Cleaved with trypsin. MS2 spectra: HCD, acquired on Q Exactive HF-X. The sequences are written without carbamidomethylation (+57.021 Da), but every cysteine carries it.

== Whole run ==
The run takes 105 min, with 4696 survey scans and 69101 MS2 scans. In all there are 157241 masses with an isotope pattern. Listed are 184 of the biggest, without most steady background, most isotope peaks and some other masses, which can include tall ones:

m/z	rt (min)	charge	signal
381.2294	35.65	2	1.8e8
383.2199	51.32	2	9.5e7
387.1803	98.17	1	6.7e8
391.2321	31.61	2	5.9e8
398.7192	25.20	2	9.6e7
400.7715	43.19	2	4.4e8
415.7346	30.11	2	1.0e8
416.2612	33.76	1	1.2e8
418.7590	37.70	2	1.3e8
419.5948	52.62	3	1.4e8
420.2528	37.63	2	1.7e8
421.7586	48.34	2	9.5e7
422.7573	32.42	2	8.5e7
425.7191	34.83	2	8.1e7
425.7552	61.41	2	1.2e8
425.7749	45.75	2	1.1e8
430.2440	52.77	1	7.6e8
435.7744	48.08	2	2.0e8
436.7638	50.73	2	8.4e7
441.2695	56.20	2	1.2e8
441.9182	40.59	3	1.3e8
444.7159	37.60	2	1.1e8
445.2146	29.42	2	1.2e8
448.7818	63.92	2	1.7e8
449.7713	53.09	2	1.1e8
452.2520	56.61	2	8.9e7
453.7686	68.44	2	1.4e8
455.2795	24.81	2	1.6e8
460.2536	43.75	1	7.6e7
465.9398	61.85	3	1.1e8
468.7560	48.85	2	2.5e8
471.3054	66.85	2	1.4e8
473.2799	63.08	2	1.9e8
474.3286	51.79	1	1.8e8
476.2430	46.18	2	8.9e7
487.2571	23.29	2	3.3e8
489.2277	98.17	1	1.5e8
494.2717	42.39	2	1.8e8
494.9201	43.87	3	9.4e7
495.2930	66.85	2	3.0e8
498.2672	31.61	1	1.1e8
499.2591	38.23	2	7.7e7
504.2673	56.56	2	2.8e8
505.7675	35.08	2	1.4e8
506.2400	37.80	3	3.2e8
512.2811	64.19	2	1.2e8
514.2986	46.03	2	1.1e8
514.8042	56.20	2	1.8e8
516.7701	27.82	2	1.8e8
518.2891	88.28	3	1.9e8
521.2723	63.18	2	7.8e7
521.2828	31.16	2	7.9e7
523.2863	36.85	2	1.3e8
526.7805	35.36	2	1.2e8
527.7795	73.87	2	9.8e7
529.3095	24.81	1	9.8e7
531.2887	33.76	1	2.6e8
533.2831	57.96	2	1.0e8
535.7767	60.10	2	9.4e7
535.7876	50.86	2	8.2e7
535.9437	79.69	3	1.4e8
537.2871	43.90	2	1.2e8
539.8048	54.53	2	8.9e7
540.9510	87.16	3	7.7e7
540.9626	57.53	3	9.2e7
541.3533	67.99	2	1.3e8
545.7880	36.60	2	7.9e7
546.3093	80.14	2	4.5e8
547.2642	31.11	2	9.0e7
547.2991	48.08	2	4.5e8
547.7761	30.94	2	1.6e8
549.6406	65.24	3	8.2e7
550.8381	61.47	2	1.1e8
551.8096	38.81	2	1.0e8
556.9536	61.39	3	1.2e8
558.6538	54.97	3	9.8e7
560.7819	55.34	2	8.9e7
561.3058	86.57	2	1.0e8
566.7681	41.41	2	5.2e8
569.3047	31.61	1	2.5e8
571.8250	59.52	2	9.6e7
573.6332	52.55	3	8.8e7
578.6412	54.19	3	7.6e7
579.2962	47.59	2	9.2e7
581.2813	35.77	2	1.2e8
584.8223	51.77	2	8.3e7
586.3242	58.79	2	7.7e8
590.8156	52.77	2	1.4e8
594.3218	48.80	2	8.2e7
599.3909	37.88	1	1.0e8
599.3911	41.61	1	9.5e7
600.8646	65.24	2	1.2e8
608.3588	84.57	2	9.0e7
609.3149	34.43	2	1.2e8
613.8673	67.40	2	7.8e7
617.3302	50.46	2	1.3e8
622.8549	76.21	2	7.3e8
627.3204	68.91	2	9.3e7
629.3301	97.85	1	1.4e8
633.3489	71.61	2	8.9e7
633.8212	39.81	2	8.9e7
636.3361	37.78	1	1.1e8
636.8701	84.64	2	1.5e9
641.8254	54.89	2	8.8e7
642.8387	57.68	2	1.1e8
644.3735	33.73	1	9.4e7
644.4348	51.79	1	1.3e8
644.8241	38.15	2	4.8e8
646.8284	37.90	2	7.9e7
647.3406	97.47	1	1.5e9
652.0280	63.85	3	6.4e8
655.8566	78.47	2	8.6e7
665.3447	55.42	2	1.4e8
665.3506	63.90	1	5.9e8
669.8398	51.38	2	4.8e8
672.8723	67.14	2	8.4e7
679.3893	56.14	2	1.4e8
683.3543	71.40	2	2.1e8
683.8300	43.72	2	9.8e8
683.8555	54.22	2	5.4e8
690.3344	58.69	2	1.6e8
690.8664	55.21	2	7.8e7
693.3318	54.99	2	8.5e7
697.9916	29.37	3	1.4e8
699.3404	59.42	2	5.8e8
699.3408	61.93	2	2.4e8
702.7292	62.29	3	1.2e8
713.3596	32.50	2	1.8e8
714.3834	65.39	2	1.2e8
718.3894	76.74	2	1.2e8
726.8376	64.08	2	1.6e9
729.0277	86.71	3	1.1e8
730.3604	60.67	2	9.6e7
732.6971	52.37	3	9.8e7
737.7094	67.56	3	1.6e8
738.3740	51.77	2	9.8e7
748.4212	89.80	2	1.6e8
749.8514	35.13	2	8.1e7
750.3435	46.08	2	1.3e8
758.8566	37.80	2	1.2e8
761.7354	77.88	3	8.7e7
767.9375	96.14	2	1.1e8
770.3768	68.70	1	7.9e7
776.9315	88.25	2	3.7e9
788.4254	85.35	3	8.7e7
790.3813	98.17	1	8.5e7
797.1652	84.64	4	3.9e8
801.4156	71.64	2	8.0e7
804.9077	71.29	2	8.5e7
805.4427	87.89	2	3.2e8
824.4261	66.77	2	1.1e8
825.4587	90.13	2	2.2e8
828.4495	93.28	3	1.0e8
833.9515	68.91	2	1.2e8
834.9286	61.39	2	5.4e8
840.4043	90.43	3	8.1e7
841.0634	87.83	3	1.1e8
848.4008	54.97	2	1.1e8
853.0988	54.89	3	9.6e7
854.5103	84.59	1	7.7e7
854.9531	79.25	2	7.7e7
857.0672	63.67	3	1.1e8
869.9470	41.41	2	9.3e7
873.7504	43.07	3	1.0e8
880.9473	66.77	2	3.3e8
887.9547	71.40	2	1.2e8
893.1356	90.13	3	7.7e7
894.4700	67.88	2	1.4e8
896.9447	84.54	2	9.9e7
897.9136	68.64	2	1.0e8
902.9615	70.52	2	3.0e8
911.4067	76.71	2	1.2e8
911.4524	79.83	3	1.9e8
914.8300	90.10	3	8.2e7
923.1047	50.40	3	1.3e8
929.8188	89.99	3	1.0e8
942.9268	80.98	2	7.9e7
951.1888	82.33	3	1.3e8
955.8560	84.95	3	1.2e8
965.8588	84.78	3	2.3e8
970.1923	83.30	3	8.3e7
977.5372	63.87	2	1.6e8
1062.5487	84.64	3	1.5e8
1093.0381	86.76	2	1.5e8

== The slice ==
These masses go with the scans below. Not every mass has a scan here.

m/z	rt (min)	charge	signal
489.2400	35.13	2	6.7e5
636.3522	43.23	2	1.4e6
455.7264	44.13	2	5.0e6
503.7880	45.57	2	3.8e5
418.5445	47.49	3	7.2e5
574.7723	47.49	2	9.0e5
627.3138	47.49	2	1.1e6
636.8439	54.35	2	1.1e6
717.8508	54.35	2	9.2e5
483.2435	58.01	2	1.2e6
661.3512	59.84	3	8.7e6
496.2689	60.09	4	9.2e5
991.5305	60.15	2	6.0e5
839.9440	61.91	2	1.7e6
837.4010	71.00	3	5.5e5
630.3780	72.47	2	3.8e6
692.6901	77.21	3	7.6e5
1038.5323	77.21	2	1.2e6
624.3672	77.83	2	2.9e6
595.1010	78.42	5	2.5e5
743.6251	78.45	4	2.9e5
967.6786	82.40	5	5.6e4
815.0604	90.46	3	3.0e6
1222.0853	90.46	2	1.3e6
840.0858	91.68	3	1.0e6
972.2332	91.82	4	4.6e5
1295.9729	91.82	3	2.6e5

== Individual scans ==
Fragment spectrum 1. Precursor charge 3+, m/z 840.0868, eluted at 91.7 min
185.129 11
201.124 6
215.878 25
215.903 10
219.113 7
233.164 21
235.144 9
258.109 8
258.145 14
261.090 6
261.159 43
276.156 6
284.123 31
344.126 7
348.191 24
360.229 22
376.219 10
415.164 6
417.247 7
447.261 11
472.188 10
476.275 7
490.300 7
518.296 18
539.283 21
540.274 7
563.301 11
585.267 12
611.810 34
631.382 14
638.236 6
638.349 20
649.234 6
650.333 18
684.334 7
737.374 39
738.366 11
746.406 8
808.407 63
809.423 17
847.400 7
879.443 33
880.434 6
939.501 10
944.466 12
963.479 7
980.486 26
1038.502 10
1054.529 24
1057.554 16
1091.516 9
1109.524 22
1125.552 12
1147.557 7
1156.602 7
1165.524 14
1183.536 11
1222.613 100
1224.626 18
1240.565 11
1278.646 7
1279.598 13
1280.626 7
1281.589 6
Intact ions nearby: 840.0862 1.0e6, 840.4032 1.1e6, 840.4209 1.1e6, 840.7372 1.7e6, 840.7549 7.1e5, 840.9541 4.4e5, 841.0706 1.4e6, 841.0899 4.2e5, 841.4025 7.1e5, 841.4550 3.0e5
Shortlist:
  IFVVGTCGFDSIPADMGIVYTQK | probable, 90%
Identified fragments: {"a2": 233.164, "y2-NH3": 258.145, "b2": 261.159, "int(PAD)": 284.123, "b3": 360.229, "y3": 376.219, "int(PADM)": 415.164, "int(PADMG)": 472.188, "y4": 539.283, "int(PADMGI)": 585.267, "y11²⁺": 611.810, "y5": 638.349, "y8": 939.501, "b9-H2O": 963.479, "y9": 1054.529, "y10": 1125.552, "b11-H2O": 1165.524, "b11": 1183.536, "y11": 1222.613}

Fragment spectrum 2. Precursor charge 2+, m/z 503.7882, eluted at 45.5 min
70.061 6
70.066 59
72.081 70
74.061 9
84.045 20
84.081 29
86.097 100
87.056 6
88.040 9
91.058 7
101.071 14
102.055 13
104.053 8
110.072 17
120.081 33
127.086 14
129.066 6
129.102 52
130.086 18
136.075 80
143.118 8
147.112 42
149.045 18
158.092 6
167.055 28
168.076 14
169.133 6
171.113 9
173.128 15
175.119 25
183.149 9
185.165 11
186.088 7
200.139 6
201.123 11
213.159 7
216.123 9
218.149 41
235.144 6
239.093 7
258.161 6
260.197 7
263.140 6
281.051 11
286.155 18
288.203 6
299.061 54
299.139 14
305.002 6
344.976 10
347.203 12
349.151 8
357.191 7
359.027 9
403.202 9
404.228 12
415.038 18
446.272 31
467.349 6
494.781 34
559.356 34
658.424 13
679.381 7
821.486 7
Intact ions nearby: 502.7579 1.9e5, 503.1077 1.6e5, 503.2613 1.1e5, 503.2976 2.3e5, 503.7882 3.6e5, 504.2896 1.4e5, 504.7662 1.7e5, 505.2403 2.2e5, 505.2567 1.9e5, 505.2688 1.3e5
Shortlist:
  QGYVIVTAR | secure, 99%
Identified fragments: {"immonium V": 72.081, "immonium T": 74.061, "immonium Q-NH3": 84.045, "immonium L/I": 86.097, "a1": 101.071, "immonium Y": 136.075, "a2": 158.092, "b2-H2O": 168.076, "y1": 175.119, "b2": 186.088, "y3": 347.203, "b3": 349.151, "y4": 446.272, "prec-H2O²⁺": 494.781, "y5": 559.356, "y6": 658.424, "y7": 821.486}

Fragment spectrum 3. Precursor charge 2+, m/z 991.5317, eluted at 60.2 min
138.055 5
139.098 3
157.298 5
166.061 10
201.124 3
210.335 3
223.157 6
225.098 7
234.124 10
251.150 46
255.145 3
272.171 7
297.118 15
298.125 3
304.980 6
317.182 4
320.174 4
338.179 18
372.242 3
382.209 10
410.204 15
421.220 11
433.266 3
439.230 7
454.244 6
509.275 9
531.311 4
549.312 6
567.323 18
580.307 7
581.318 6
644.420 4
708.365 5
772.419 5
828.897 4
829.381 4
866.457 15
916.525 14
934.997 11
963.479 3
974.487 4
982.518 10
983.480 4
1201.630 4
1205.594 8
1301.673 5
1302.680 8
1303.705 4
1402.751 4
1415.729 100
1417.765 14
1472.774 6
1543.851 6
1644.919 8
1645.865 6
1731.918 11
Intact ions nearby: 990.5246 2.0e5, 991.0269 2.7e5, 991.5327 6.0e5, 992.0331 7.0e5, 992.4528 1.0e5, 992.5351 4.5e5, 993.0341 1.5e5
Shortlist:
  IHSTKPICEPISFTVPR | secure, 99%
Identified fragments: {"int(IS)": 201.124, "a2": 223.157, "int(HS)": 225.098, "b2": 251.150, "y2-NH3": 255.145, "y2": 272.171, "int(STK)": 317.182, "b3-H2O": 320.174, "b3": 338.179, "b4-H2O": 421.220, "b4": 439.230, "int(HSTK)": 454.244, "b5-H2O": 549.312, "b5": 567.323, "y12²⁺": 708.365, "y13²⁺": 772.419, "y15²⁺": 866.457, "y8": 916.525, "y16²⁺": 934.997, "prec-H2O²⁺": 982.518, "y10": 1205.594, "y12": 1415.729, "y15": 1731.918}

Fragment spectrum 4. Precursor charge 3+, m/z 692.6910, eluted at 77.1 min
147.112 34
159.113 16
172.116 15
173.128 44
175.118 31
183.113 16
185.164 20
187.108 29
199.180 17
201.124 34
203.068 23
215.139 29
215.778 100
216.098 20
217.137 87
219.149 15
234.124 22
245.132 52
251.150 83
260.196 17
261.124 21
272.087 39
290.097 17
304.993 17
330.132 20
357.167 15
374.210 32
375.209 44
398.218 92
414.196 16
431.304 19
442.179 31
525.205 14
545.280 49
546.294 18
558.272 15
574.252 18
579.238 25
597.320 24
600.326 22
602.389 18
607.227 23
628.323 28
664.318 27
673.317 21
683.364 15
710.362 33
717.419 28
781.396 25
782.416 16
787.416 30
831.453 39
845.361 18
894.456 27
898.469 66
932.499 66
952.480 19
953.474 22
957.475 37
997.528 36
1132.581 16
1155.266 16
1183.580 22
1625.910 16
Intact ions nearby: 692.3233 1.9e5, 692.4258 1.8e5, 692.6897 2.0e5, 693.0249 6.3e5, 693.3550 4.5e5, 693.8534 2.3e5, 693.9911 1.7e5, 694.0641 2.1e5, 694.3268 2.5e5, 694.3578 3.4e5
Shortlist:
  MLVDDVGDVTVTNDGATILK | secure, 99%
Identified fragments: {"y1": 147.112, "a2": 217.137, "b2": 245.132, "y2": 260.196, "b5": 574.252, "y6": 602.389, "b6": 673.317, "y7": 717.419, "y8": 831.453, "b8": 845.361, "y9": 932.499}

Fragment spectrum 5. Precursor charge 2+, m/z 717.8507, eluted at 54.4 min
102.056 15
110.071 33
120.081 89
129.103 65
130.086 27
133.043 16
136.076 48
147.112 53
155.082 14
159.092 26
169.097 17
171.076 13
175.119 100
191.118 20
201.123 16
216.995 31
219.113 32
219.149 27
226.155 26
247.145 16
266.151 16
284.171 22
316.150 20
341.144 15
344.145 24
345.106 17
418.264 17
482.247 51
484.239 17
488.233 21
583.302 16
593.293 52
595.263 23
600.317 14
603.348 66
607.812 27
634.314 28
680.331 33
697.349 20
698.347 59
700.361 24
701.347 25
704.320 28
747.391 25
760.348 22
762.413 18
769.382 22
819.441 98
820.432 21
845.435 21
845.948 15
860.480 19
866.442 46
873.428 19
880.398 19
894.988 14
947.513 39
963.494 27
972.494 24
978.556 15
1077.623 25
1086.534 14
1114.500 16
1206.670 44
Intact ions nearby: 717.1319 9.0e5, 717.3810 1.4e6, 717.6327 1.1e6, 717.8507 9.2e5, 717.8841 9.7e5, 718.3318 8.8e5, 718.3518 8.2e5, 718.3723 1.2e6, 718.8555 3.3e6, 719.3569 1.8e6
Shortlist:
  ASGGDDIGGMGVASIK | probable, 90%
Identified fragments: {"y1-H2O": 129.103, "y1-NH3": 130.086, "y1": 147.112, "y4": 418.264, "y8": 762.413, "y9": 819.441}

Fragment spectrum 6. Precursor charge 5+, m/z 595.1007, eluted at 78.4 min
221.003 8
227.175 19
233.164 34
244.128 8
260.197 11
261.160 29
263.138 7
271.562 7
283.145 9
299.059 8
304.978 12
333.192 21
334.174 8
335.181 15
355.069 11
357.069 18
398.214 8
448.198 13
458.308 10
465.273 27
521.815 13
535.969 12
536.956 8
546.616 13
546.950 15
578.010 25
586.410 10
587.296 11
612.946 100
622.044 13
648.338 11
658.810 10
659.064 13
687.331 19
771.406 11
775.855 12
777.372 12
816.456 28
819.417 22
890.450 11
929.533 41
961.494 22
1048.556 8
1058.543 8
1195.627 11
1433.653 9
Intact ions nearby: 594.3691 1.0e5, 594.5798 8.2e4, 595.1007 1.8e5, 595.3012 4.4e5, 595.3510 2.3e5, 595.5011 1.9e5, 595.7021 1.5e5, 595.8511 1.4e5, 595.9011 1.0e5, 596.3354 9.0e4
Shortlist:
  LIIFHCHEFHPPTFPHALESVEWK | probable, 90%
Identified fragments: {"b2": 227.175, "y2": 333.192, "y14³⁺": 546.616, "y14³⁺ iso1": 546.950, "y5": 648.338, "b10-H2O²⁺": 658.810, "y6": 777.372, "y14²⁺": 819.417, "y7": 890.450, "y8": 961.494, "y10": 1195.627}

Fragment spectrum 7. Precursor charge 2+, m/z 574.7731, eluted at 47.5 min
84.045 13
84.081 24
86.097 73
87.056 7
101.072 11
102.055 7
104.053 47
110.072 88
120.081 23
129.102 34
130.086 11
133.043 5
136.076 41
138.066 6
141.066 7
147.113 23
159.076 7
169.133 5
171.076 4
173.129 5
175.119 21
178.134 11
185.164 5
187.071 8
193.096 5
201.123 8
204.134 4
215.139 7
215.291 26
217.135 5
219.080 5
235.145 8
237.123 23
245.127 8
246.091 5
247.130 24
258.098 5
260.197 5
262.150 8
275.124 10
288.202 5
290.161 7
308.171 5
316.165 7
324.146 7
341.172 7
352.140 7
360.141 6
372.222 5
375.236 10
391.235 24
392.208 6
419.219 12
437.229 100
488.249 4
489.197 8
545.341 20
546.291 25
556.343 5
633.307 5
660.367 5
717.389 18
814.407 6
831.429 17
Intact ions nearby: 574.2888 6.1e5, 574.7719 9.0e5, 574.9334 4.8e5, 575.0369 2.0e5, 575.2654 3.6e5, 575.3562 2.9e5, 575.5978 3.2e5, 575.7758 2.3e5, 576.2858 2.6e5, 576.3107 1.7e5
Shortlist:
  ADMNGDGLLSR | secure, 99%
Identified fragments: {"immonium L/I": 86.097, "immonium N": 87.056, "immonium M": 104.053, "a2": 159.076, "y1": 175.119, "b2": 187.071, "y2-NH3": 245.127, "y2": 262.150, "y3": 375.236, "y5": 545.341, "y6": 660.367, "y7": 717.389, "y8-NH3": 814.407, "y8": 831.429}

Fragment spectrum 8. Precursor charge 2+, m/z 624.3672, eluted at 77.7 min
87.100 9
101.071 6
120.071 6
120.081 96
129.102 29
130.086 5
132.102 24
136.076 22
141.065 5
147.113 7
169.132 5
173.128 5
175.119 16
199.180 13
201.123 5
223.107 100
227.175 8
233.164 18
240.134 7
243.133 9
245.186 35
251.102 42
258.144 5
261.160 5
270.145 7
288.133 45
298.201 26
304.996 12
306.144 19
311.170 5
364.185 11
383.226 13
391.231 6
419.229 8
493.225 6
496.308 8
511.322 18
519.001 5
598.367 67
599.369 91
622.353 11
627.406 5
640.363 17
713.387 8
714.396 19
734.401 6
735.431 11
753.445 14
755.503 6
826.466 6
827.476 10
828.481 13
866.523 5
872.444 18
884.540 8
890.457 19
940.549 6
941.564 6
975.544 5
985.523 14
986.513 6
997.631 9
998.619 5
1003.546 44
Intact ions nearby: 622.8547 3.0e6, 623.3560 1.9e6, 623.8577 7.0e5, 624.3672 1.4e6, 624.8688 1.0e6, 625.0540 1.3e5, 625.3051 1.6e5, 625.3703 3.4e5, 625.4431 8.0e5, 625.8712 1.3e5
Shortlist:
  SYLEKPATLLL | secure, 99%
Identified fragments: {"y1": 132.102, "immonium Y": 136.076, "a2": 223.107, "y2-H2O": 227.175, "y2": 245.186, "b2": 251.102, "int(PAT)": 270.145, "b5²⁺": 311.170, "b3": 364.185, "int(PATL)": 383.226, "b4": 493.225, "y6": 627.406, "y7": 755.503, "y8-H2O": 866.523, "b8-H2O": 872.444, "y8": 884.540, "b8": 890.457, "a9": 975.544, "b9-H2O": 985.523, "b9-NH3": 986.513, "y9": 997.631, "b9": 1003.546}

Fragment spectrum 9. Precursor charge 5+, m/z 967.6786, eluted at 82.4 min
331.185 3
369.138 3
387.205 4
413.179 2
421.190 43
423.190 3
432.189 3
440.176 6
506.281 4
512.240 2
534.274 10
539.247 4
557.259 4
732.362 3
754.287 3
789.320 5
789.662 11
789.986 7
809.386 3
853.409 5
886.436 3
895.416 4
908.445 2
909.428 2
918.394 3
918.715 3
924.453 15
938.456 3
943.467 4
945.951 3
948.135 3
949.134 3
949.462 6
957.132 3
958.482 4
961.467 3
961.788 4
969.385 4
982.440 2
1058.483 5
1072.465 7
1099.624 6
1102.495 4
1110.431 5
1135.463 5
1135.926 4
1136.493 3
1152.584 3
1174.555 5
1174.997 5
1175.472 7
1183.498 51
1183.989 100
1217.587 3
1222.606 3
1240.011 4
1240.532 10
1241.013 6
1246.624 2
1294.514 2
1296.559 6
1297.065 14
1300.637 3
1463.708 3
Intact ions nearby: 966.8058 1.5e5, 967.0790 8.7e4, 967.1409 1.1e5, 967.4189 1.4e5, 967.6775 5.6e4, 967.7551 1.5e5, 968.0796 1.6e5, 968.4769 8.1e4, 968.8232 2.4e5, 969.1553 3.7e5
Shortlist: unidentified

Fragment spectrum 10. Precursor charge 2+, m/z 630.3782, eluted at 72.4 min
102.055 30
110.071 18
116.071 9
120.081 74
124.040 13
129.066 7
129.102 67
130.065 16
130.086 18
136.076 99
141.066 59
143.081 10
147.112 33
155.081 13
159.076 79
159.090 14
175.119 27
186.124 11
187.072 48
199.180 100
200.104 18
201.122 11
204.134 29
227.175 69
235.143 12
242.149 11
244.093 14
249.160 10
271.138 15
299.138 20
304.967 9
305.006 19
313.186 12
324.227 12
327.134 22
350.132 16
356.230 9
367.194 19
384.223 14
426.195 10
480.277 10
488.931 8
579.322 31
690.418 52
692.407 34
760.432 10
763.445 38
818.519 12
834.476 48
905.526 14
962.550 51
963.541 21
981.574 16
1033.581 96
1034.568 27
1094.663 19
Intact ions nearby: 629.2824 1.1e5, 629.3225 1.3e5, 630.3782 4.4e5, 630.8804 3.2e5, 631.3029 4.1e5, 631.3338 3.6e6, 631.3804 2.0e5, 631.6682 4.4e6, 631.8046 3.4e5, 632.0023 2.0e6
Shortlist: no reliable match

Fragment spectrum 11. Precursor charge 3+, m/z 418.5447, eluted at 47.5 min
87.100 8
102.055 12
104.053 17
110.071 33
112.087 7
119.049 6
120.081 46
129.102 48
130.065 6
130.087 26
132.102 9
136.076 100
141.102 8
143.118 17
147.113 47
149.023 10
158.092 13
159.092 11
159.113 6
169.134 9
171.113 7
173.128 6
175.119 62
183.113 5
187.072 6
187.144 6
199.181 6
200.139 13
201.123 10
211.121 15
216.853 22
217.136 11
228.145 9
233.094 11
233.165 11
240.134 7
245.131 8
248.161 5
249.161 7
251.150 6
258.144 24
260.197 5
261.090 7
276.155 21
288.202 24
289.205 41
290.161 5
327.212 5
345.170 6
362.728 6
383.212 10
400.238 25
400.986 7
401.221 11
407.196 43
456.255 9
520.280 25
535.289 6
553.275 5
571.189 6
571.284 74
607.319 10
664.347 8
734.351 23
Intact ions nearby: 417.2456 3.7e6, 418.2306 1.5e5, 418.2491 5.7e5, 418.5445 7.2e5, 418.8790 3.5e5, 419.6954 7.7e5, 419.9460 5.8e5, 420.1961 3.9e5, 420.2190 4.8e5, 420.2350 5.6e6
Shortlist:
  GLRDEYPFEK | probable, 90%
Identified fragments: {"immonium E": 102.055, "immonium R-NH3": 112.087, "immonium F": 120.081, "y1-H2O": 129.102, "y1-NH3": 130.087, "immonium Y": 136.076, "a2": 143.118, "y1": 147.113, "b2": 171.113, "int(PF)": 245.131, "y2-H2O": 258.144, "y2": 276.155, "b3": 327.212, "b7-H2O²⁺": 407.196, "y4": 520.280, "b5-H2O": 553.275, "b5": 571.284, "b6": 734.351}

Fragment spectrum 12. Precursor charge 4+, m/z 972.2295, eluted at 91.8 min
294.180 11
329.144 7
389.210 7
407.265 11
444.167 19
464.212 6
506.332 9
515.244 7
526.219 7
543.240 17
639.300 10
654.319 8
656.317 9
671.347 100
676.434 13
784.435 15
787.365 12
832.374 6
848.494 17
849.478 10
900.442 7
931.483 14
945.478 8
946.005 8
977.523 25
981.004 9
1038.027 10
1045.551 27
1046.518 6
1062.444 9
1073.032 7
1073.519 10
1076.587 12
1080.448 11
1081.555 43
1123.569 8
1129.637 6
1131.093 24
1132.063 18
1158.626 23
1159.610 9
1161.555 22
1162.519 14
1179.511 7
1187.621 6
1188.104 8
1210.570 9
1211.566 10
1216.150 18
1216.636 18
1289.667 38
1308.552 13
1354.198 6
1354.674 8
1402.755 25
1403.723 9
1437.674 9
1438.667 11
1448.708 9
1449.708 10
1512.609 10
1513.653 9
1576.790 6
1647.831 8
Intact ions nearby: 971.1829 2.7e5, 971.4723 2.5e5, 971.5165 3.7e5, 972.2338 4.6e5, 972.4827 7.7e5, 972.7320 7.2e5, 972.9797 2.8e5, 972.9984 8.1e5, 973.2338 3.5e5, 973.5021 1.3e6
Shortlist:
  AYTSAADGIDDVEFGIVSNADIAKENEVEGN[+0.9840]AIVLFK | uncertain, 40%
  AYTSAADGIDDVEFGIVSNADIAKEN[+0.9840]EVEGNAIVLFK | outside chance, 35%
  AYTSAADGIDDVEFGIVSN[+0.9840]ADIAKENEVEGNAIVLFK | outside chance, 5%
Identified fragments under the best match: {"y2": 294.180, "y3": 407.265, "y4": 506.332, "b9-H2O": 832.374, "y17²⁺": 945.478, "y18²⁺": 981.004, "y19²⁺": 1038.027, "b11-H2O": 1062.444, "y20-NH3²⁺": 1073.032, "b11": 1080.448, "y20²⁺": 1081.555, "y21²⁺": 1131.093, "b12": 1179.511, "y22²⁺": 1187.621, "y23²⁺": 1216.150, "y24²⁺": 1289.667, "b13": 1308.552, "y25²⁺": 1354.198, "y26²⁺": 1403.723}

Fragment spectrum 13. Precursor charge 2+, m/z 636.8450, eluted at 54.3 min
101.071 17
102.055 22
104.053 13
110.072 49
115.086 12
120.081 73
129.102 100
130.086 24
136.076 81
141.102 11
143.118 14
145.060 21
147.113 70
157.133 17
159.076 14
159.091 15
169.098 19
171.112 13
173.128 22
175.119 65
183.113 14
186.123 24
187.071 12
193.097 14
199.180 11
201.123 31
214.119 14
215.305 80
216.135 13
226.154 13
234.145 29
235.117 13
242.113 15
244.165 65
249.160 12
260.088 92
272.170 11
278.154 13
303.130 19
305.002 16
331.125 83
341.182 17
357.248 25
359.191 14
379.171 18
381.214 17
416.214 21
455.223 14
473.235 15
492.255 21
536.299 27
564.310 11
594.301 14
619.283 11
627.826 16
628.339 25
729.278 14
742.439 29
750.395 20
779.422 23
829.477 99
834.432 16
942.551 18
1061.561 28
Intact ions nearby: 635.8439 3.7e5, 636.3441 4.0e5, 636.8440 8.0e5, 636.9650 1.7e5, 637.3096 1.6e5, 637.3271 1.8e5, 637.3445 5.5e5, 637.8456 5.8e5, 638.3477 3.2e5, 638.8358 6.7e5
Shortlist:
  SGPHIAVVEFSK picked at isotope +2 | secure, 99%
Identified fragments: {"immonium E": 102.055, "immonium H": 110.072, "immonium F": 120.081, "y1-H2O": 129.102, "y1-NH3": 130.086, "b2": 145.060, "y1": 147.113, "a3": 214.119, "y2-H2O": 216.135, "y2": 234.145, "b3": 242.113, "b4": 379.171, "y3": 381.214, "b5": 492.255, "y7": 779.422}

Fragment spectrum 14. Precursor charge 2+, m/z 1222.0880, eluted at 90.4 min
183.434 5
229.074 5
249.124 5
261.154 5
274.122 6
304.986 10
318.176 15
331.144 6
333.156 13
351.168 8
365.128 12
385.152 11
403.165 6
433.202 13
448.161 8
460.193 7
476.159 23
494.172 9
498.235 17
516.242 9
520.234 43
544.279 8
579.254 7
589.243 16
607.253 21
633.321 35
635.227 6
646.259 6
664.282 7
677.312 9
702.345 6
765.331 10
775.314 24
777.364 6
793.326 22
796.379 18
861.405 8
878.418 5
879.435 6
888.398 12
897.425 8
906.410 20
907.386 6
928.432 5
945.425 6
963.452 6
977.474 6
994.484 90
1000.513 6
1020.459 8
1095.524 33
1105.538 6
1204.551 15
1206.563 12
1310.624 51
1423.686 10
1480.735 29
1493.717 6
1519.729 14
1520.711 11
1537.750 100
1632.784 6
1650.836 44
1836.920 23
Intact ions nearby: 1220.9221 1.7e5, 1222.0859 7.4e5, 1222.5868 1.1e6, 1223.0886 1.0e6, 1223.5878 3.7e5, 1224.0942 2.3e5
Shortlist:
  EFGCLWLGGLSQTPTYLSDGNK | secure, 99%
Identified fragments: {"a2": 249.124, "y2": 261.154, "int(CL)": 274.122, "y3": 318.176, "int(GCL)": 331.144, "int(FGC)": 365.128, "y4": 433.202, "b4-H2O": 476.159, "b4": 494.172, "y5": 520.234, "a5": 579.254, "b5-H2O": 589.243, "b5": 607.253, "y6": 633.321, "int(PTYLSD)": 677.312, "b6-H2O": 775.314, "b6": 793.326, "y7": 796.379, "a7": 878.418, "y8-H2O": 879.435, "b7-H2O": 888.398, "y8": 897.425, "b7": 906.410, "b8-H2O": 945.425, "b8": 963.452, "y9-NH3": 977.474, "y9": 994.484, "b9": 1020.459, "y10": 1095.524, "y11-NH3": 1206.563, "y12": 1310.624, "y13": 1423.686, "y14": 1480.735, "y15-H2O": 1519.729, "y15-NH3": 1520.711, "y15": 1537.750, "y16": 1650.836, "y17": 1836.920}

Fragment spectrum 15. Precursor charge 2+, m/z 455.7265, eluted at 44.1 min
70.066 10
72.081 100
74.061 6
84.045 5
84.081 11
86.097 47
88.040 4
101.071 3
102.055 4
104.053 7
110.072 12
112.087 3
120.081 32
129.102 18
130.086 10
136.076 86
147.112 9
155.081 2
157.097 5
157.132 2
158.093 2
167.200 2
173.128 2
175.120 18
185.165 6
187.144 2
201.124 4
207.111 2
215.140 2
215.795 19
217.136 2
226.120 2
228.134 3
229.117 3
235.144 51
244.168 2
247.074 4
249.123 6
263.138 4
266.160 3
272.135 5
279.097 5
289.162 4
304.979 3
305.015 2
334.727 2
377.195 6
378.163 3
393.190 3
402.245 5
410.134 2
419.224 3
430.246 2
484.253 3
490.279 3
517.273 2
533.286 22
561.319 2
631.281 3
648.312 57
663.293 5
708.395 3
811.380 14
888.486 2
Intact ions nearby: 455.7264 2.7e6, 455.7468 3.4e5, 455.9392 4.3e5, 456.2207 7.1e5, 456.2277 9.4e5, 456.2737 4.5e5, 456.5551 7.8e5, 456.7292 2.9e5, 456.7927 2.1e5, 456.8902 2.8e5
Shortlist:
  VYDMLNR | secure, 99%
Identified fragments: {"immonium V": 72.081, "immonium L/I": 86.097, "immonium D": 88.040, "immonium M": 104.053, "immonium R-NH3": 112.087, "immonium Y": 136.076, "y1-NH3": 158.093, "y1": 175.120, "int(LN)": 228.134, "a2": 235.144, "int(DM)": 247.074, "b2": 263.138, "y2-NH3": 272.135, "int(YD)": 279.097, "y2": 289.162, "b3": 378.163, "y3": 402.245, "int(YDM)": 410.134, "y4": 533.286, "y5-NH3": 631.281, "y5": 648.312, "y6": 811.380}

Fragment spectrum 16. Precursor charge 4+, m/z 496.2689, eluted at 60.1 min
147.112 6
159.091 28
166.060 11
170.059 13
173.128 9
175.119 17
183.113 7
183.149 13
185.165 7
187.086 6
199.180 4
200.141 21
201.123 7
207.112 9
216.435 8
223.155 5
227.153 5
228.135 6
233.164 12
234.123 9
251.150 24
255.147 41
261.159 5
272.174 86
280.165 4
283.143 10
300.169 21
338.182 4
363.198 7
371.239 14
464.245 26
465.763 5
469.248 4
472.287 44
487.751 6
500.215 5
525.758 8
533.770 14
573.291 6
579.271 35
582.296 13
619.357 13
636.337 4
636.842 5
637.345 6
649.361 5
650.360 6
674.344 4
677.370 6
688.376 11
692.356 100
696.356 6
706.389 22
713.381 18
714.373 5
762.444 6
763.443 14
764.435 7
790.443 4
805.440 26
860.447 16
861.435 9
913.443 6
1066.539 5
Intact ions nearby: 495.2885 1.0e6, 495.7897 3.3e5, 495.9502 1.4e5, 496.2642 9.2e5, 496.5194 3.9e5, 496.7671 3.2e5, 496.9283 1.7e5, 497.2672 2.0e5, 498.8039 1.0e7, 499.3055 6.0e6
Same neutral mass as scan 3, at another charge and at about the same time. Recurring here: that scan's b2, b3 and y2.
Shortlist:
  IHSTKPICEPISFTVPR | secure, 99%
Identified fragments: {"y1": 175.119, "a2": 223.155, "y4-NH3²⁺": 228.135, "b2": 251.150, "y2-NH3": 255.147, "y2": 272.174, "b3": 338.182, "y3": 371.239, "b8²⁺": 469.248, "y4": 472.287, "int(PICE)": 500.215, "b9²⁺": 533.770, "b10-H2O²⁺": 573.291, "b10²⁺": 582.296, "y5": 619.357, "y6-H2O": 688.376, "y6": 706.389, "b9": 1066.539}

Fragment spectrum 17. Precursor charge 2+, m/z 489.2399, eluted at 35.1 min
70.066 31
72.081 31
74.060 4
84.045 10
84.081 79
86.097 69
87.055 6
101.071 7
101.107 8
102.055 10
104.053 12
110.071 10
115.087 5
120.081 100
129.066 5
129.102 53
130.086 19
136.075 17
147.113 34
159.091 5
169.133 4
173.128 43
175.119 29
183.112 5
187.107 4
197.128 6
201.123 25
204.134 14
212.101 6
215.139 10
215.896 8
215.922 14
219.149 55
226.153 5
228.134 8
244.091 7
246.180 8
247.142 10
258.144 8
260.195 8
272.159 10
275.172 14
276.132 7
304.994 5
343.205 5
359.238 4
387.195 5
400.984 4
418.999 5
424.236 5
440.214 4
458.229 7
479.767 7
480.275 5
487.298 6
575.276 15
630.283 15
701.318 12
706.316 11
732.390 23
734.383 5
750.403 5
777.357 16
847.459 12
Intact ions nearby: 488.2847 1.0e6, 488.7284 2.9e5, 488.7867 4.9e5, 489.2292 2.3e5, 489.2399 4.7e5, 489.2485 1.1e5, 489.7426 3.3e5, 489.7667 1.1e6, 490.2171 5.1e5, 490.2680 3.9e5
Shortlist:
  SLAMTSPDR | favoured, 75%
Identified fragments: {"immonium P": 70.066, "immonium T": 74.060, "immonium L/I": 86.097, "immonium M": 104.053, "a2": 173.128, "y1": 175.119, "b2-H2O": 183.112, "b2": 201.123, "b3": 272.159, "y3": 387.195, "y5": 575.276, "y6": 706.316, "y7": 777.357}

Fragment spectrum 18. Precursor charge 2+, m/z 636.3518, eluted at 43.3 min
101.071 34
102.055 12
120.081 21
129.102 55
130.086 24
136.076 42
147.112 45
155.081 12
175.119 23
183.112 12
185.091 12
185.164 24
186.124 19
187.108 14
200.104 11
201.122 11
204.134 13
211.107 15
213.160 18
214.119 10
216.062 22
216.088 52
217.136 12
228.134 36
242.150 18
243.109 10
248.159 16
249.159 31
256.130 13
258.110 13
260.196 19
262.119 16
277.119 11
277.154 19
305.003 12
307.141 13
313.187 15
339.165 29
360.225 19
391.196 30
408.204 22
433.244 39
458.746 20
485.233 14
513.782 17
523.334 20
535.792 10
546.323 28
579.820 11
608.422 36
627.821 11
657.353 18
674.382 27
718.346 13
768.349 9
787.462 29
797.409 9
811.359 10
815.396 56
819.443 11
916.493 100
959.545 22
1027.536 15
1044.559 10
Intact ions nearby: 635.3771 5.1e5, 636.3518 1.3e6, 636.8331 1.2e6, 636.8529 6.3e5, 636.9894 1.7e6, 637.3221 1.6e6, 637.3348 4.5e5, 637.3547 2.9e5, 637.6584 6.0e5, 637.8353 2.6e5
Shortlist:
  LNQEIQIGQTK | secure, 99%
Identified fragments: {"immonium Q": 101.071, "immonium E": 102.055, "y1-H2O": 129.102, "y1-NH3": 130.086, "y1": 147.112, "b2-NH3": 211.107, "b2": 228.134, "y2": 248.159, "b3-NH3": 339.165, "y4": 433.244, "b4": 485.233, "y9-H2O²⁺": 513.782, "y5": 546.323, "y6-NH3": 657.353, "y6": 674.382, "y7": 787.462, "y8": 916.493, "y9-NH3": 1027.536, "y9": 1044.559}

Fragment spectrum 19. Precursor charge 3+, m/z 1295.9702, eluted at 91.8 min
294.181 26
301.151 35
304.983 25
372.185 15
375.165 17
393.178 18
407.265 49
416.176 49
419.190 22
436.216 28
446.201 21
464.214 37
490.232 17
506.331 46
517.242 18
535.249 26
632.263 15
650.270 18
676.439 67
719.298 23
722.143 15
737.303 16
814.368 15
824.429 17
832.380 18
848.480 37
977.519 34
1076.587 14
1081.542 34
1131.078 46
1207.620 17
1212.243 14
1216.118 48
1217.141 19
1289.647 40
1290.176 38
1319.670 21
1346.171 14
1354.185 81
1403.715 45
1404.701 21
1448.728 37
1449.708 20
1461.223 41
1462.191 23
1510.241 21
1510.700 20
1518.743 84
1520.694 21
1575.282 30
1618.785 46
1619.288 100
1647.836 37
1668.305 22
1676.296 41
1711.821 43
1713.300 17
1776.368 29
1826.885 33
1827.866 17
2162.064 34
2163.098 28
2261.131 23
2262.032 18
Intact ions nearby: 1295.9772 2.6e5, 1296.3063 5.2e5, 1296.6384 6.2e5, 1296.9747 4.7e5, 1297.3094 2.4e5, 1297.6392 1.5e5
Shortlist:
  AYTSAADGIDDVEFGIVSNADIAKEN[+0.9840]EVEGNAIVLFK | outside chance, 30%
  AYTSAADGIDDVEFGIVSN[+0.9840]ADIAKENEVEGNAIVLFK | outside chance, 30%
  AYTSAADGIDDVEFGIVSNADIAKENEVEGN[+0.9840]AIVLFK | outside chance, 25%
Identified fragments under the best match: {"y2": 294.181, "int(VSNA)": 372.185, "y3": 407.265, "y4": 506.331, "b8-H2O": 719.298, "b8": 737.303, "b9-H2O": 832.380, "y20²⁺": 1081.542, "y21²⁺": 1131.078, "y23-NH3²⁺": 1207.620, "y23²⁺": 1216.118, "y24²⁺": 1289.647, "y25²⁺": 1354.185, "y26²⁺": 1403.715, "y27²⁺": 1461.223, "y28-NH3²⁺": 1510.241, "y28²⁺": 1518.743, "y29²⁺": 1575.282, "y20": 2162.064, "y21": 2261.131}

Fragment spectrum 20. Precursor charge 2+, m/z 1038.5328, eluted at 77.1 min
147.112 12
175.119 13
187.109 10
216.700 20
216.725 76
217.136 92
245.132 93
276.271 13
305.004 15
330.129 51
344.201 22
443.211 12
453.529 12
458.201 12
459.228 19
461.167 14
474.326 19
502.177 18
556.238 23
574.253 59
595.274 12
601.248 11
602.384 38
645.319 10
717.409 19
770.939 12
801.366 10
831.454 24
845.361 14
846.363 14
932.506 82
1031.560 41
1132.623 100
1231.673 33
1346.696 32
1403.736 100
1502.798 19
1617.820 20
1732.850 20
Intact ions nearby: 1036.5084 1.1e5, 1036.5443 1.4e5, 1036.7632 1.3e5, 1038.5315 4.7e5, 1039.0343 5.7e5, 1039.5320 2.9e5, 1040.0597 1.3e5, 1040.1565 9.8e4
The same neutral mass as scan 4, in a different charge state and at about the same time. Shared peaks include that scan's b2, b5, b8, y1, y6, y7, y8 and y9.
Shortlist:
  MLVDDVGDVTVTNDGATILK | secure, 99%
Identified fragments: {"y1": 147.112, "a2": 217.136, "b2": 245.132, "int(VDD)": 330.129, "b3": 344.201, "int(LVDD)": 443.211, "b4": 459.228, "y4": 474.326, "b5-H2O": 556.238, "b5": 574.253, "y6": 602.384, "y7": 717.409, "y8": 831.454, "b8": 845.361, "b8 iso1": 846.363, "y9": 932.506, "y10": 1031.560, "y11": 1132.623, "y12": 1231.673, "y13": 1346.696, "y14": 1403.736, "y15": 1502.798, "y16": 1617.820, "y17": 1732.850}

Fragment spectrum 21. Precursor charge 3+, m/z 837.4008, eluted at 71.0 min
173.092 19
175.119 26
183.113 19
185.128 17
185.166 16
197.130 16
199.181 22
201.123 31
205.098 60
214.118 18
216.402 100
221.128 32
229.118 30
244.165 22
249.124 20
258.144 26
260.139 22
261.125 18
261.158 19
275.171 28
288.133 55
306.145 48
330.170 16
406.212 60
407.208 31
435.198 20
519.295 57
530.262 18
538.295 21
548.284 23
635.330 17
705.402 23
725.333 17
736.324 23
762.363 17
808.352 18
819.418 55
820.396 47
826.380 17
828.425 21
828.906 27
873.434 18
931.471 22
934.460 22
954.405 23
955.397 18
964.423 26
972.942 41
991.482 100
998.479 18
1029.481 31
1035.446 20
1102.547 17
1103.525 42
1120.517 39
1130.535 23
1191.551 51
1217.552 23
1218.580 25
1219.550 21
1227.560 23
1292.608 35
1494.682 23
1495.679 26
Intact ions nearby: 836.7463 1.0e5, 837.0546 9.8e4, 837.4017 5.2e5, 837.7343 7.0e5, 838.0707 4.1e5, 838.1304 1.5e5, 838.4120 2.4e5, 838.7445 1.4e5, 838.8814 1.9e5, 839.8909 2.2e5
Shortlist:
  FGTFLGNAHAAMTAEGDNSVLMQK | secure, 99%
Identified fragments: {"int(TA)": 173.092, "b2": 205.098, "int(TF-CO)": 221.128, "int(TF)": 249.124, "y2-NH3": 258.144, "int(FL)": 261.158, "y2": 275.171, "b3-H2O": 288.133, "b3": 306.145, "y3": 406.212, "b4-H2O": 435.198, "y4": 519.295, "b5-H2O": 548.284, "y6": 705.402, "y7": 819.418, "y8": 934.460, "y19-NH3²⁺": 964.423, "y19²⁺": 972.942, "y9": 991.482, "b10-H2O": 998.479, "y20²⁺": 1029.481, "y10-NH3": 1103.525, "y10": 1120.517, "y11": 1191.551, "b12": 1218.580, "y12": 1292.608, "y14": 1494.682, "y14 iso1": 1495.679}

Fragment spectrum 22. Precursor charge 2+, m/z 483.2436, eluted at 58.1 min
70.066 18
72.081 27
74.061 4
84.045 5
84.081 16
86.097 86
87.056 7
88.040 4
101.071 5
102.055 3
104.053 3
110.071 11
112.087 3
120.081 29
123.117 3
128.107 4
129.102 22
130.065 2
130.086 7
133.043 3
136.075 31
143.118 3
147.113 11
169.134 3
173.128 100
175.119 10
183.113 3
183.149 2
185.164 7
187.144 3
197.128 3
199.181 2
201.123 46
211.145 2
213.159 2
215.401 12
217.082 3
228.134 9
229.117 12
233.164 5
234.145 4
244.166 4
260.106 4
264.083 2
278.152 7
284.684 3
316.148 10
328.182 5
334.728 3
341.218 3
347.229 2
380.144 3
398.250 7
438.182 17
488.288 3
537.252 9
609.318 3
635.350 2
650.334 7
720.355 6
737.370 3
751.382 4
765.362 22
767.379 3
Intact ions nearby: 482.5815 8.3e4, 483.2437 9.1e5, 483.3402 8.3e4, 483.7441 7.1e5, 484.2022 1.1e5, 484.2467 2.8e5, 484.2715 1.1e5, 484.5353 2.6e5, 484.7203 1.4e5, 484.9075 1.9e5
Shortlist:
  SLDLVCMK | secure, 99%
Identified fragments: {"immonium V": 72.081, "immonium K-NH3": 84.081, "immonium L/I": 86.097, "immonium D": 88.040, "immonium M": 104.053, "y1-H2O": 129.102, "y1-NH3": 130.086, "immonium C(cam)": 133.043, "y1": 147.113, "a2": 173.128, "b2-H2O": 183.113, "int(LV-CO)": 185.164, "b2": 201.123, "int(LV)": 213.159, "int(LD)": 229.117, "int(VC)": 260.106, "y2": 278.152, "b3": 316.148, "y3": 438.182, "y4": 537.252, "y5": 650.334, "y6": 765.362}

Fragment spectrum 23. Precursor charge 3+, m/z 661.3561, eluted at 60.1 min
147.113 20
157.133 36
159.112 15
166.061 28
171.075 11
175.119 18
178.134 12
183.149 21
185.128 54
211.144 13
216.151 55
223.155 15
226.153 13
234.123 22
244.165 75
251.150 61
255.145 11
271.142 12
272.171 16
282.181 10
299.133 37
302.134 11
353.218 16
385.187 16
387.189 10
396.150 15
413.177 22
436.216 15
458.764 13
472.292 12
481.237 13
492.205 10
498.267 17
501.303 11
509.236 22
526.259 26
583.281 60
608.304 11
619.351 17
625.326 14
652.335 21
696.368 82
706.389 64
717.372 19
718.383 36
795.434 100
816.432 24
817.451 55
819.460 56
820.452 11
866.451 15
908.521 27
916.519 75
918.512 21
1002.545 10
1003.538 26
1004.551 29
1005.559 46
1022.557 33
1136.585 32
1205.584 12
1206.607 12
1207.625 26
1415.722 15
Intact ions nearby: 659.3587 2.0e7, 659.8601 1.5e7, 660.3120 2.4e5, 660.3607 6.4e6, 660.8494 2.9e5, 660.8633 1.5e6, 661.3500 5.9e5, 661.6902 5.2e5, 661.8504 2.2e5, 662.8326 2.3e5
The same neutral mass as scan 16, at another charge and at about the same time. Recurring here: that scan's b2, y1, y2, y4, y5 and y6.
Shortlist:
  IHSTKPICEPISFTVPR | secure, 99%
Identified fragments: {"y1": 175.119, "a2": 223.155, "b2": 251.150, "y2-NH3": 255.145, "y2": 272.171, "y8²⁺": 458.764, "y4": 472.292, "y5": 619.351, "y6": 706.389, "y7": 819.460, "y15²⁺": 866.451, "y8": 916.519, "y10": 1205.584, "y12": 1415.722}

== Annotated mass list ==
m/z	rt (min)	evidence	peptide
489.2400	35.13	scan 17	SLAMTSPDR (uncertain)
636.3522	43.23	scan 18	LNQEIQIGQTK
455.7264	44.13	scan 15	VYDMLNR
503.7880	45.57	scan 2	QGYVIVTAR
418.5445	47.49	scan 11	GLRDEYPFEK
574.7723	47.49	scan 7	ADMNGDGLLSR
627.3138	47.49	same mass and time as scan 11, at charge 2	GLRDEYPFEK
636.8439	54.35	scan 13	SGPHIAVVEFSK picked at isotope +2
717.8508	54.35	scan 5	ASGGDDIGGMGVASIK
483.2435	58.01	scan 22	SLDLVCMK
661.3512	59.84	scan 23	IHSTKPICEPISFTVPR
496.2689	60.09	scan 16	IHSTKPICEPISFTVPR
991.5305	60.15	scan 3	IHSTKPICEPISFTVPR
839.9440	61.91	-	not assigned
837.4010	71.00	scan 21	FGTFLGNAHAAMTAEGDNSVLMQK
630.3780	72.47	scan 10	not assigned
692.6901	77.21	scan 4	MLVDDVGDVTVTNDGATILK
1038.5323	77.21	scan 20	MLVDDVGDVTVTNDGATILK
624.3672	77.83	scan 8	SYLEKPATLLL
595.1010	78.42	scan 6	LIIFHCHEFHPPTFPHALESVEWK
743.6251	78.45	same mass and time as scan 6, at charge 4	LIIFHCHEFHPPTFPHALESVEWK
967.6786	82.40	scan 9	not assigned
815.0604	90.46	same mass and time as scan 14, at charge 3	EFGCLWLGGLSQTPTYLSDGNK
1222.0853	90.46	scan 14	EFGCLWLGGLSQTPTYLSDGNK
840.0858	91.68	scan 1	IFVVGTCGFDSIPADMGIVYTQK
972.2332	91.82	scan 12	AYTSAADGIDDVEFGIVSNADIAKENEVEGN[+0.9840]AIVLFK (only a guess)
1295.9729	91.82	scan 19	AYTSAADGIDDVEFGIVSNADIAKEN[+0.9840]EVEGNAIVLFK (only a guess)